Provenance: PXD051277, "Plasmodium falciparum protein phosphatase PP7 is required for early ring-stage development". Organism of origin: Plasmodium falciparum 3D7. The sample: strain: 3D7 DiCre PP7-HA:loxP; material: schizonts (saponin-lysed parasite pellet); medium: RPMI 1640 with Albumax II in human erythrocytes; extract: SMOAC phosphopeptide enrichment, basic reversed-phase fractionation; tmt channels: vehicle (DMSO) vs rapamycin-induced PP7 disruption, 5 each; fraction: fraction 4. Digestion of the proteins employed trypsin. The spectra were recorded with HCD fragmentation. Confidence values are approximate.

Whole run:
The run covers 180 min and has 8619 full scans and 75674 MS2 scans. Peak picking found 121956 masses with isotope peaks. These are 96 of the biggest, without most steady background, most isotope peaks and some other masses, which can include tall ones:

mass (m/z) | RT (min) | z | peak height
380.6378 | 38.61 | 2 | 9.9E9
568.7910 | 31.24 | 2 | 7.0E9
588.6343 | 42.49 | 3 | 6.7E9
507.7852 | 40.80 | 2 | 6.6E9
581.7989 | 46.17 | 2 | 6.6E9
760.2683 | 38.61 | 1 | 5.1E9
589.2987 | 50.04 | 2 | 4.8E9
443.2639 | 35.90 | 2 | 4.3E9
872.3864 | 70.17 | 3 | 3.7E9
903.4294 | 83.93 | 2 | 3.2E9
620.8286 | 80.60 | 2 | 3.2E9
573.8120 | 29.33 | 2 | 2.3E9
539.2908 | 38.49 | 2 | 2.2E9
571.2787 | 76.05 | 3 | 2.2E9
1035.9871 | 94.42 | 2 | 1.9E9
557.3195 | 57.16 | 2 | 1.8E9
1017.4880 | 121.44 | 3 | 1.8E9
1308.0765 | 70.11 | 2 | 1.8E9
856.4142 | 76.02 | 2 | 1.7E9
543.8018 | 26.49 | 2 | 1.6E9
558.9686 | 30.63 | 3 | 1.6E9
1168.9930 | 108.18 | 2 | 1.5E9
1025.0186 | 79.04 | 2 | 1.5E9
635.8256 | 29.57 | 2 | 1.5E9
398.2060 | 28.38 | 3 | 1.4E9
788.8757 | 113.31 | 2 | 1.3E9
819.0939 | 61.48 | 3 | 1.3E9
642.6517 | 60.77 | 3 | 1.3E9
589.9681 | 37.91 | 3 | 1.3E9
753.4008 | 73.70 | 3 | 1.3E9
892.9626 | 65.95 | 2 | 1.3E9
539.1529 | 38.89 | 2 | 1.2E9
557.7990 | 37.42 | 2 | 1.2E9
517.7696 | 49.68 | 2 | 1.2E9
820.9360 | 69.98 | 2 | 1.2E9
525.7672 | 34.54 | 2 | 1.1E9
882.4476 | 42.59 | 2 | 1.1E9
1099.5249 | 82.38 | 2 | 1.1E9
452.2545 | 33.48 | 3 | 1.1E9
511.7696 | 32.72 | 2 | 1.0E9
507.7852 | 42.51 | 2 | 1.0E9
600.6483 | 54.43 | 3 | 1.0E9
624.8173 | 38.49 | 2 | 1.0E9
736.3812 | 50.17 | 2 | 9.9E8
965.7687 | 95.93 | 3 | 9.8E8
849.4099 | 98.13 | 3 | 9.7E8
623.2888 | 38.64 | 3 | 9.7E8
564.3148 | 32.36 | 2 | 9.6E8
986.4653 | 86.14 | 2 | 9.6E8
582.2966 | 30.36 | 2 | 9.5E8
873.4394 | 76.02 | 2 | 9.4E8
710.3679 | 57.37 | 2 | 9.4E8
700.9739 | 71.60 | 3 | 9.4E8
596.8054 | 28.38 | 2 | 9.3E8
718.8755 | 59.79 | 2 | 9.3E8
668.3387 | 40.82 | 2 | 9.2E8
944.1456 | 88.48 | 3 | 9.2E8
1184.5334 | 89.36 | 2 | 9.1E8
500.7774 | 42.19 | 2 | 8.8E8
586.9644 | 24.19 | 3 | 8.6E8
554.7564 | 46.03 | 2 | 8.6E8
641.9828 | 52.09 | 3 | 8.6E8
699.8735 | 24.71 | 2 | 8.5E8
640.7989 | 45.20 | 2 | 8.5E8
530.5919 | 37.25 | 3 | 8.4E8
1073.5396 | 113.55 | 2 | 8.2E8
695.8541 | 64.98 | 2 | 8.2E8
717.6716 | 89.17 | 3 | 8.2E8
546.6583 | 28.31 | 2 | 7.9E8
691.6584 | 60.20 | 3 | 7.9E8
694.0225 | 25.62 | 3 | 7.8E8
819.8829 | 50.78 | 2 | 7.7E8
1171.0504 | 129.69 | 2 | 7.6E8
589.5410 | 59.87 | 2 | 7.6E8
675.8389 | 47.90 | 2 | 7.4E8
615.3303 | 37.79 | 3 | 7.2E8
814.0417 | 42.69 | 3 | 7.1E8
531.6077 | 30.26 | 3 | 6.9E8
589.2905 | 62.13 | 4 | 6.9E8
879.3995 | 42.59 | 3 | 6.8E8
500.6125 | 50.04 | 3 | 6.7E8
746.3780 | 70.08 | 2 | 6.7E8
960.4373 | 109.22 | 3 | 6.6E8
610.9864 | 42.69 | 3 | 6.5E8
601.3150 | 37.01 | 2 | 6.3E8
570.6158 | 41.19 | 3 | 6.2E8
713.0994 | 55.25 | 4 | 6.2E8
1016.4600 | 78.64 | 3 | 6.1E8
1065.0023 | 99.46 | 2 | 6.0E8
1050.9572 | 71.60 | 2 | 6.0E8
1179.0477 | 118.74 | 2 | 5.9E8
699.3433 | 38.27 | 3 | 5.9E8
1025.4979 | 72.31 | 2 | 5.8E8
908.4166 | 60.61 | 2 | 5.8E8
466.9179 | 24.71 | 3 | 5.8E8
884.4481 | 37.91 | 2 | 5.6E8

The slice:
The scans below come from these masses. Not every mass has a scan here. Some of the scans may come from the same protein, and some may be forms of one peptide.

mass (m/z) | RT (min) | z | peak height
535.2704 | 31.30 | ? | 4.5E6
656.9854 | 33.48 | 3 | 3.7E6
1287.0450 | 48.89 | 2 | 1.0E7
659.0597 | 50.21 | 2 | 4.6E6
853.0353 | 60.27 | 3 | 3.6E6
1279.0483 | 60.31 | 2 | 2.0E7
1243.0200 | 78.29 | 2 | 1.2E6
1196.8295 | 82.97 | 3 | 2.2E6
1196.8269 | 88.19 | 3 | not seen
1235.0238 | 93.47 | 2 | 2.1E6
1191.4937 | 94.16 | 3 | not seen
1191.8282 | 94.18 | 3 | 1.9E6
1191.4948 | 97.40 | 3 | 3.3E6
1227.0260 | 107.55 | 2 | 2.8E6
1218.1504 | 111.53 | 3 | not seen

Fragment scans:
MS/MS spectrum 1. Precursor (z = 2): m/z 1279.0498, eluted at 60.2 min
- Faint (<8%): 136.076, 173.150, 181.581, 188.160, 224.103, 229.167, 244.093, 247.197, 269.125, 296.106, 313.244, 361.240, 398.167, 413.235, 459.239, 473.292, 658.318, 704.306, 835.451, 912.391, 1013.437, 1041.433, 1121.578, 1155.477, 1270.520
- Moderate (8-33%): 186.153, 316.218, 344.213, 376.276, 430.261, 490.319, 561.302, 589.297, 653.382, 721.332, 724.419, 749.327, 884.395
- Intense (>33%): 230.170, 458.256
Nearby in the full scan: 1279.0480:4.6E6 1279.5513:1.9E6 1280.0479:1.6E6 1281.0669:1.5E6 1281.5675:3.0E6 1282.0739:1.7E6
Match: [TMT6plex]-NNMC[Carbamidomethyl]YENNS[Phospho]PGNEAYNK[TMT6plex] - very strong, 99%
Assignments: 376.276 [y1] | 490.319 [y2] | 653.382 [y3] | 724.419 [y4] | 1121.578 [y8] | 344.213 [b1] | 458.256 [b2] | 589.297 [b3] | 749.327 [b4] | 912.391 [b5] | 1041.433 [b6] | 1155.477 [b7] | 473.292 [y2-NH3] | 835.451 [y5-H2O] | 316.218 [a1] | 430.261 [a2] | 721.332 [a4] | 884.395 [a5] | 1013.437 [a6] | 244.093 [int. EN] | 269.125 [int. PGN] | 398.167 [int. PGNE] | 136.076 [imm. Y] | 230.170 [tag ion]

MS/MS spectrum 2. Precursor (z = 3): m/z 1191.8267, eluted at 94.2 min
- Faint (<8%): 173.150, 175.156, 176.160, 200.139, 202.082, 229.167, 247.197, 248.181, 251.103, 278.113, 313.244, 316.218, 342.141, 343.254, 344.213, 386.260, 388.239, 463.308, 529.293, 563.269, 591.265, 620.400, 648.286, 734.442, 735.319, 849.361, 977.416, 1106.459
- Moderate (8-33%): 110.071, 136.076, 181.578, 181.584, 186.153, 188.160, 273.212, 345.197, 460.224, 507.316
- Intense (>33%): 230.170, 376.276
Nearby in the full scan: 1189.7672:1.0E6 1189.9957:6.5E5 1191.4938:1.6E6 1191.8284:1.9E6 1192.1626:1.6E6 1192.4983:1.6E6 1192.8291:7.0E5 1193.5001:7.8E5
Match: [TMT6plex]-DDMGSNQESRDYNYYDENS[Phospho]MDNIMK[TMT6plex] at M+1 - weak, 40%; alternatively [TMT6plex]-DDMGSNQES[Phospho]RDYNYYDENSMDNIMK[TMT6plex] at M+1 - very weak, 15%; alternatively [TMT6plex]-DDMGSNQESRDY[Phospho]NYYDENSMDNIMK[TMT6plex] at M+1 - very weak, 15%; alternatively [TMT6plex]-DDMGSNQESRDYNYY[Phospho]DENSMDNIMK[TMT6plex] at M+1 - very weak, 10%; alternatively other - very weak, 20%
Assignments (first sequence): 376.276 [y1] | 507.316 [y2] | 620.400 [y3] | 734.442 [y4] | 345.197 [b1] | 460.224 [b2] | 591.265 [b3] | 648.286 [b4] | 735.319 [b5] | 849.361 [b6] | 977.416 [b7] | 1106.459 [b8] | 563.269 [a3] | 136.076 [imm. Y] | 230.170 [tag ion]

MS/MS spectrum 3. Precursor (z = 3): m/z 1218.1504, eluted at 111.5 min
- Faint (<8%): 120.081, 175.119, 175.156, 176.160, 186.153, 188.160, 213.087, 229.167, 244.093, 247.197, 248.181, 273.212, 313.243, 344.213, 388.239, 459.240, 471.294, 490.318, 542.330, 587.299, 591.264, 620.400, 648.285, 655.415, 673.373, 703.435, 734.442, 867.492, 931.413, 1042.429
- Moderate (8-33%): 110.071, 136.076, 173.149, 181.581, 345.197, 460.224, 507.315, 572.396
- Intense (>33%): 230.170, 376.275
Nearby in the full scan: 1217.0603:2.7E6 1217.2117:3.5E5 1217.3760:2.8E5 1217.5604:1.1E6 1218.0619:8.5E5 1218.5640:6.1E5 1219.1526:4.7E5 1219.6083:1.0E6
Match: [TMT6plex]-DDMGS[Phospho]NQESRDYNYYDENS[Phospho]MDNIMK[TMT6plex] - very weak, 20%; alternatively [TMT6plex]-DDMGS[Phospho]NQES[Phospho]RDYNYYDENSMDNIMK[TMT6plex] - very weak, 10%; alternatively [TMT6plex]-DDMGS[Phospho]NQESRDY[Phospho]NYYDENSMDNIMK[TMT6plex] - very weak, 5%; alternatively [TMT6plex]-DDMGSNQESRDY[Phospho]NYYDENS[Phospho]MDNIMK[TMT6plex] - very weak, 5%; alternatively other - weak, 60%
Assignments (first sequence): 376.275 [y1] | 507.315 [y2] | 620.400 [y3] | 734.442 [y4] | 345.197 [b1] | 460.224 [b2] | 591.264 [b3] | 648.285 [b4] | 136.076 [imm. Y] | 230.170 [tag ion]

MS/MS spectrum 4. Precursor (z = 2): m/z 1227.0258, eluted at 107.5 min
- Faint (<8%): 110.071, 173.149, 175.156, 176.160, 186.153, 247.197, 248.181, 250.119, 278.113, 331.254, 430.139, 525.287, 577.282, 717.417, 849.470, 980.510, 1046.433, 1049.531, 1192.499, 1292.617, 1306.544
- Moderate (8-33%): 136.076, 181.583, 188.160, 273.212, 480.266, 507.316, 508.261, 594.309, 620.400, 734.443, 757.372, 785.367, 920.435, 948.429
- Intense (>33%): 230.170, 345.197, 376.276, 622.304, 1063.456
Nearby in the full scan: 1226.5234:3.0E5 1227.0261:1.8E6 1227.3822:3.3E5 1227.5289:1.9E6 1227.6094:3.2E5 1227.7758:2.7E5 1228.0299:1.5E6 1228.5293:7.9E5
Match: [TMT6plex]-DYNYYDENS[Phospho]MDNIMK[TMT6plex] - very strong, 99%
Assignments: 376.276 [y1] | 507.316 [y2] | 620.400 [y3] | 734.443 [y4] | 849.470 [y5] | 980.510 [y6] | 345.197 [b1] | 508.261 [b2] | 622.304 [b3] | 785.367 [b4] | 948.429 [b5] | 1063.456 [b6] | 1192.499 [b7] | 1306.544 [b8] | 717.417 [y4-NH3] | 1049.531 [y7-H3PO4] | 1292.617 [y9-H3PO4] | 1046.433 [b6-NH3] | 480.266 [a2] | 594.309 [a3] | 757.372 [a4] | 920.435 [a5] | 250.119 [int. YN-CO] | 278.113 [int. YN] | 136.076 [imm. Y] | 230.170 [tag ion]

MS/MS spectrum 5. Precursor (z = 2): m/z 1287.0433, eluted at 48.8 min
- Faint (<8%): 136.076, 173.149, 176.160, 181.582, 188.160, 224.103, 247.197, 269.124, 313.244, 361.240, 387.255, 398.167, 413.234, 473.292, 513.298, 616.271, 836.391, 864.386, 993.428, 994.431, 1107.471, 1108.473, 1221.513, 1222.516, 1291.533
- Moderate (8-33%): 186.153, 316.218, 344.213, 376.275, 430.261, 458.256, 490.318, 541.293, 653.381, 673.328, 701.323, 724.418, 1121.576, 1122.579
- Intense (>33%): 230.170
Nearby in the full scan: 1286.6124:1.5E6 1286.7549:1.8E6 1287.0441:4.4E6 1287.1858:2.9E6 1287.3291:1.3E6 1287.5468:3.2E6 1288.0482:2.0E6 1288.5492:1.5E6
Compared with scan 1, the neutral mass is about 15.99 Da heavier. Recurring here: scan 1's b1, b2, y1, y2, y3, y4 and y8.
Match: [TMT6plex]-NNM[Oxidation]C[Carbamidomethyl]YENNS[Phospho]PGNEAYNK[TMT6plex] - moderate, 75%; alternatively [TMT6plex]-NNM[Oxidation]C[Carbamidomethyl]Y[Phospho]ENNSPGNEAYNK[TMT6plex] - very weak, 15%
Assignments (first sequence): 376.275 [y1] | 490.318 [y2] | 653.381 [y3] | 724.418 [y4] | 1121.576 [y8] | 344.213 [b1] | 458.256 [b2] | 473.292 [y2-NH3] | 541.293 [b3-CH4SO] | 701.323 [b4-CH4SO] | 864.386 [b5-CH4SO] | 993.428 [b6-CH4SO] | 1107.471 [b7-CH4SO] | 1221.513 [b8-CH4SO] | 316.218 [a1] | 430.261 [a2] | 269.124 [int. PGN] | 398.167 [int. PGNE] | 136.076 [imm. Y] | 230.170 [tag ion] | 994.431 [b6-CH4SO iso1] | 1108.473 [b7-CH4SO iso1] | 1122.579 [y8 iso1] | 1222.516 [b8-CH4SO iso1]

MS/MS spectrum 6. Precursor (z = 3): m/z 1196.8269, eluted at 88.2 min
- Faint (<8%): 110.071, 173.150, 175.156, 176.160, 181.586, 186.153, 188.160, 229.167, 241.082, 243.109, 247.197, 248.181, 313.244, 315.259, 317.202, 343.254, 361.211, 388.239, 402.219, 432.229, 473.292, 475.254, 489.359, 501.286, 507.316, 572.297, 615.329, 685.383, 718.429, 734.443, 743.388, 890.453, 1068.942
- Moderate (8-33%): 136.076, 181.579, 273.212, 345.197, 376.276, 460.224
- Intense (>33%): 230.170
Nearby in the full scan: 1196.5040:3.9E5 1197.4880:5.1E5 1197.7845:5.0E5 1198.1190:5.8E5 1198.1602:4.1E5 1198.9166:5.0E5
Match: [TMT6plex]-DDM[Oxidation]GSNQESRDYNYYDENS[Phospho]MDNIMK[TMT6plex] - very weak, 15%; alternatively [TMT6plex]-DDMGS[Phospho]NQESRDYNYYDENSM[Oxidation]DNIMK[TMT6plex] - very weak, 10%; alternatively [TMT6plex]-DDM[Oxidation]GS[Phospho]NQESRDYNYYDENSMDNIMK[TMT6plex] - very weak, 10%; alternatively [TMT6plex]-DDM[Oxidation]GSNQESRDY[Phospho]NYYDENSMDNIMK[TMT6plex] - very weak, 10%; alternatively other - weak, 55%
Assignments (first sequence): 376.276 [y1] | 507.316 [y2] | 734.443 [y4] | 345.197 [b1] | 460.224 [b2] | 317.202 [a1] | 432.229 [a2] | 136.076 [imm. Y] | 230.170 [tag ion]

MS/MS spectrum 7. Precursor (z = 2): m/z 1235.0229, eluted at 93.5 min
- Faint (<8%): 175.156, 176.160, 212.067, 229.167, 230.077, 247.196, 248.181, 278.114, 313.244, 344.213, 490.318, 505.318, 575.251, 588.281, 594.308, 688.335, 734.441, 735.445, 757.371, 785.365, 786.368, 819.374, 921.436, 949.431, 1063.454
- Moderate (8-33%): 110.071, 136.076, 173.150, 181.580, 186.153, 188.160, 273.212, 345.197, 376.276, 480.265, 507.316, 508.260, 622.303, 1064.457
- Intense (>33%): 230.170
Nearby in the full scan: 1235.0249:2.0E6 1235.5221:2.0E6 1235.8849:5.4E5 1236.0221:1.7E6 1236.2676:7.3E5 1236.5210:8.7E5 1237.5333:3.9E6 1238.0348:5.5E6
Relative to scan 4, the neutral mass is about 15.99 Da heavier. Shared peaks include that scan's b1, b2, b3, b4, b6, y1, y2 and y4.
Match: [TMT6plex]-DYNYYDENS[Phospho]M[Oxidation]DNIMK[TMT6plex] - strong, 95%
Assignments: 376.276 [y1] | 507.316 [y2] | 734.441 [y4] | 345.197 [b1] | 508.260 [b2] | 622.303 [b3] | 785.365 [b4] | 1063.454 [b6] | 480.265 [a2] | 594.308 [a3] | 757.371 [a4] | 136.076 [imm. Y] | 230.170 [tag ion] | 786.368 [b4 iso1]

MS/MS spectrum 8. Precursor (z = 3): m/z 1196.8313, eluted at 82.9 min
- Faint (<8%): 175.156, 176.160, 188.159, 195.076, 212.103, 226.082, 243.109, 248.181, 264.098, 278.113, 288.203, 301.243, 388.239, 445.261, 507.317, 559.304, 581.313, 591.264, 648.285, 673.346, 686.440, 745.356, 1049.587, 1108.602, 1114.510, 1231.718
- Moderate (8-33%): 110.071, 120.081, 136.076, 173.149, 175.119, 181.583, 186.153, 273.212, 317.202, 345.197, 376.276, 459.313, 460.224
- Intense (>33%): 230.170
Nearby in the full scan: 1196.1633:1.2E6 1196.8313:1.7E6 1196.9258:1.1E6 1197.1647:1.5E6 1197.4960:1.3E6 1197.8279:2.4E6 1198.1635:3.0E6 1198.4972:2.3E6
Match: [TMT6plex]-DDMGS[Phospho]NQESRDYNYYDENSM[Oxidation]DNIMK[TMT6plex] - very weak, 25%; alternatively [TMT6plex]-DDMGSNQESRDYNYYDENS[Phospho]M[Oxidation]DNIMK[TMT6plex] - very weak, 20%; alternatively [TMT6plex]-DDMGSNQESRDY[Phospho]NYYDENSM[Oxidation]DNIMK[TMT6plex] - very weak, 15%; alternatively [TMT6plex]-DDMGSNQESRDYNYY[Phospho]DENSM[Oxidation]DNIMK[TMT6plex] - very weak, 10%; alternatively other - very weak, 30%
Assignments (first sequence): 376.276 [y1] | 507.317 [y2] | 345.197 [b1] | 460.224 [b2] | 591.264 [b3] | 648.285 [b4] | 317.202 [a1] | 136.076 [imm. Y] | 230.170 [tag ion]

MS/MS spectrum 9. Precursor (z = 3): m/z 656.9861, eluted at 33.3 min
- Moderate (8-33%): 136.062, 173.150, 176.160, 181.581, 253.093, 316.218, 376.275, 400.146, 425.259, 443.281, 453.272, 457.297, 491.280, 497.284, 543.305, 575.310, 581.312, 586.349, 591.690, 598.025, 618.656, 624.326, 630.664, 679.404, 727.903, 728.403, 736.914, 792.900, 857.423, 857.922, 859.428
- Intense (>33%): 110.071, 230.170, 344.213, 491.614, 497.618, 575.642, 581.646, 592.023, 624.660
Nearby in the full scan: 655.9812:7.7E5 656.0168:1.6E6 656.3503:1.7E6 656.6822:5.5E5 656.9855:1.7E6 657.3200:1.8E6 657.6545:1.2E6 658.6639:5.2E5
Match: [TMT6plex]-NLTS[Phospho]K[TMT6plex]RDTDHDE - very weak, 30%; alternatively [TMT6plex]-NLTSK[TMT6plex]RDT[Phospho]DHDE - very weak, 30%; alternatively [TMT6plex]-NLT[Phospho]SK[TMT6plex]RDTDHDE - very weak, 30%
Assignments (first sequence): 400.146 [y3] | 344.213 [b1] | 457.297 [b2] | 727.903 [b8^2] | 316.218 [a1] | 624.326 [precursor-H3PO4^3] | 110.071 [imm. H] | 230.170 [tag ion] | 624.660 [precursor-H3PO4^3 iso1] | 728.403 [b8^2 iso1]

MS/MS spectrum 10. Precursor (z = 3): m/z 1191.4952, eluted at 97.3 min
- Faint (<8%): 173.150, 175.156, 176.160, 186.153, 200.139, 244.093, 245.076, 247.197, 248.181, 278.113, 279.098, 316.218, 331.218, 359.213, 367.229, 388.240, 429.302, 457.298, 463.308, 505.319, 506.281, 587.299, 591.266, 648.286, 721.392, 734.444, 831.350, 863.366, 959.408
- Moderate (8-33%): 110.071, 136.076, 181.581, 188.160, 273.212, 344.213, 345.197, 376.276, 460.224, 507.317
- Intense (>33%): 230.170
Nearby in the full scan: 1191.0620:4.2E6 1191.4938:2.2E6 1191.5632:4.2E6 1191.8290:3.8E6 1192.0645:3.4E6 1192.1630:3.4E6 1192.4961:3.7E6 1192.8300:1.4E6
Relative to scan 4, the neutral mass is about 1119.43 Da heavier. Shared peaks include scan 4's b1, y1, y2 and y4.
Match: [TMT6plex]-DDMGS[Phospho]NQESRDYNYYDENSMDNIMK[TMT6plex] - weak, 55%; alternatively [TMT6plex]-DDMGSNQESRDYNYYDENS[Phospho]MDNIMK[TMT6plex] - very weak, 10%; alternatively [TMT6plex]-DDMGSNQESRDY[Phospho]NYYDENSMDNIMK[TMT6plex] - very weak, 5%; alternatively [TMT6plex]-DDMGSNQES[Phospho]RDYNYYDENSMDNIMK[TMT6plex] - very weak, 5%; alternatively other - very weak, 25%
Assignments (first sequence): 376.276 [y1] | 507.317 [y2] | 734.444 [y4] | 345.197 [b1] | 460.224 [b2] | 591.266 [b3] | 648.286 [b4] | 359.213 [y4-NH3^2] | 831.350 [b6-H3PO4] | 959.408 [b7-H3PO4] | 136.076 [imm. Y] | 230.170 [tag ion]

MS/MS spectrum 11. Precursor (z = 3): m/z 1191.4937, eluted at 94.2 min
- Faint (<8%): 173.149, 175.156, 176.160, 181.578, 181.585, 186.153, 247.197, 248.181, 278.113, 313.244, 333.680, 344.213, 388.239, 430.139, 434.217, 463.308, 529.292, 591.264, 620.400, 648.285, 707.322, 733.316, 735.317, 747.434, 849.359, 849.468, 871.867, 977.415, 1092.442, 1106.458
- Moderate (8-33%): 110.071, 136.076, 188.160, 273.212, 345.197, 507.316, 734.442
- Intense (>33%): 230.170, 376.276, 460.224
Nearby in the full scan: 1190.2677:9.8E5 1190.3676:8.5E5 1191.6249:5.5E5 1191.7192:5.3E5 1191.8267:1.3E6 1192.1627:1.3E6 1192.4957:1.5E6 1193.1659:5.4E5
Match: [TMT6plex]-DDMGSNQESRDYNYYDENS[Phospho]MDNIMK[TMT6plex] - weak, 40%; alternatively [TMT6plex]-DDMGSNQESRDY[Phospho]NYYDENSMDNIMK[TMT6plex] - very weak, 15%; alternatively [TMT6plex]-DDMGSNQES[Phospho]RDYNYYDENSMDNIMK[TMT6plex] - very weak, 15%; alternatively [TMT6plex]-DDMGSNQESRDYNYY[Phospho]DENSMDNIMK[TMT6plex] - very weak, 15%; alternatively other - very weak, 15%
Assignments (first sequence): 376.276 [y1] | 507.316 [y2] | 620.400 [y3] | 734.442 [y4] | 849.468 [y5] | 345.197 [b1] | 460.224 [b2] | 591.264 [b3] | 648.285 [b4] | 735.317 [b5] | 849.359 [b6] | 977.415 [b7] | 1106.458 [b8] | 707.322 [a5] | 278.113 [int. YN] | 136.076 [imm. Y] | 230.170 [tag ion]

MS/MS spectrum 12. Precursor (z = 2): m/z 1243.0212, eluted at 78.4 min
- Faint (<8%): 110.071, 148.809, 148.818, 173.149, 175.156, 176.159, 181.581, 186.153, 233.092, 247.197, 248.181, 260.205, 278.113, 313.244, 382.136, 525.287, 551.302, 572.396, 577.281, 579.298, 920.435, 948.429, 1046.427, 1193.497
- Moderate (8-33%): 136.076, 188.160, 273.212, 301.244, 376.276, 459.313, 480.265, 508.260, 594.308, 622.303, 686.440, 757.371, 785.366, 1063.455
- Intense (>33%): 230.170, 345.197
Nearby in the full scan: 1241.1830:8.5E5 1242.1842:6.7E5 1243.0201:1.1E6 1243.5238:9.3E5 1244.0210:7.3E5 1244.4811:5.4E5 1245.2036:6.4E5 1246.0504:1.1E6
Compared with scan 7, the neutral mass is about 16.00 Da heavier. Shared peaks include that scan's b1, b2, b3, b4, b6 and y1.
Match: [TMT6plex]-DYNYYDENS[Phospho]M[Oxidation]DNIM[Oxidation]K[TMT6plex] - very strong, 99%
Assignments: 376.276 [y1] | 345.197 [b1] | 508.260 [b2] | 622.303 [b3] | 785.366 [b4] | 948.429 [b5] | 1063.455 [b6] | 459.313 [y2-CH4SO] | 572.396 [y3-CH4SO] | 686.440 [y4-CH4SO] | 1046.427 [b6-NH3] | 480.265 [a2] | 594.308 [a3] | 757.371 [a4] | 920.435 [a5] | 136.076 [imm. Y] | 230.170 [tag ion]

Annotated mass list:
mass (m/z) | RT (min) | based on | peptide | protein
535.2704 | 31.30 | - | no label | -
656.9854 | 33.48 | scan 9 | [TMT6plex]-NLTS[Phospho]K[TMT6plex]RDTDHDE (site uncertain) | Replication protein A1, large subunit (Q9U0J0)
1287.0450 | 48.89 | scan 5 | [TMT6plex]-NNM[Oxidation]C[Carbamidomethyl]YENNS[Phospho]PGNEAYNK[TMT6plex] (site uncertain) | Replication protein A1, large subunit (Q9U0J0)
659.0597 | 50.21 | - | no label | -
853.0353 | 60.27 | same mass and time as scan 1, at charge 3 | [TMT6plex]-NNMC[Carbamidomethyl]YENNS[Phospho]PGNEAYNK[TMT6plex] | Replication protein A1, large subunit (Q9U0J0)
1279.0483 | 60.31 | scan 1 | [TMT6plex]-NNMC[Carbamidomethyl]YENNS[Phospho]PGNEAYNK[TMT6plex] | Replication protein A1, large subunit (Q9U0J0)
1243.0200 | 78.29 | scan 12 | [TMT6plex]-DYNYYDENS[Phospho]M[Oxidation]DNIM[Oxidation]K[TMT6plex] | Replication protein A1, large subunit (Q9U0J0)
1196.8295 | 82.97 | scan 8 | [TMT6plex]-DDMGS[Phospho]NQESRDYNYYDENSM[Oxidation]DNIMK[TMT6plex] (only a guess) | Replication protein A1, large subunit (Q9U0J0), if the peptide is right
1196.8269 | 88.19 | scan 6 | [TMT6plex]-DDM[Oxidation]GSNQESRDYNYYDENS[Phospho]MDNIMK[TMT6plex] (only a guess) | Replication protein A1, large subunit (Q9U0J0), if the peptide is right
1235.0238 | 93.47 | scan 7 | [TMT6plex]-DYNYYDENS[Phospho]M[Oxidation]DNIMK[TMT6plex] | Replication protein A1, large subunit (Q9U0J0)
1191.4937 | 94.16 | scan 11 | [TMT6plex]-DDMGSNQESRDYNYYDENS[Phospho]MDNIMK[TMT6plex] (site uncertain) | Replication protein A1, large subunit (Q9U0J0)
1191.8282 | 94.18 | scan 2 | [TMT6plex]-DDMGSNQESRDYNYYDENS[Phospho]MDNIMK[TMT6plex] at M+1 (site uncertain) | Replication protein A1, large subunit (Q9U0J0)
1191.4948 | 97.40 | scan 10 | [TMT6plex]-DDMGS[Phospho]NQESRDYNYYDENSMDNIMK[TMT6plex] (uncertain) | Replication protein A1, large subunit (Q9U0J0), if the peptide is right
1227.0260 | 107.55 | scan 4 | [TMT6plex]-DYNYYDENS[Phospho]MDNIMK[TMT6plex] | Replication protein A1, large subunit (Q9U0J0)
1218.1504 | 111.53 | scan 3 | [TMT6plex]-DDMGS[Phospho]NQESRDYNYYDENS[Phospho]MDNIMK[TMT6plex] (only a guess) | Replication protein A1, large subunit (Q9U0J0), if the peptide is right

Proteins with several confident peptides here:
- Scans 1, 2, 4, 5, 7, 9, 11 and 12: 4 peptides of Replication protein A1, large subunit (PF3D7_0409600, Q9U0J0). These scans cover residues 385-401, 625-649 and 1134-1145 of its 1145 residues. Scans 3, 6, 8 and 10 may belong here too.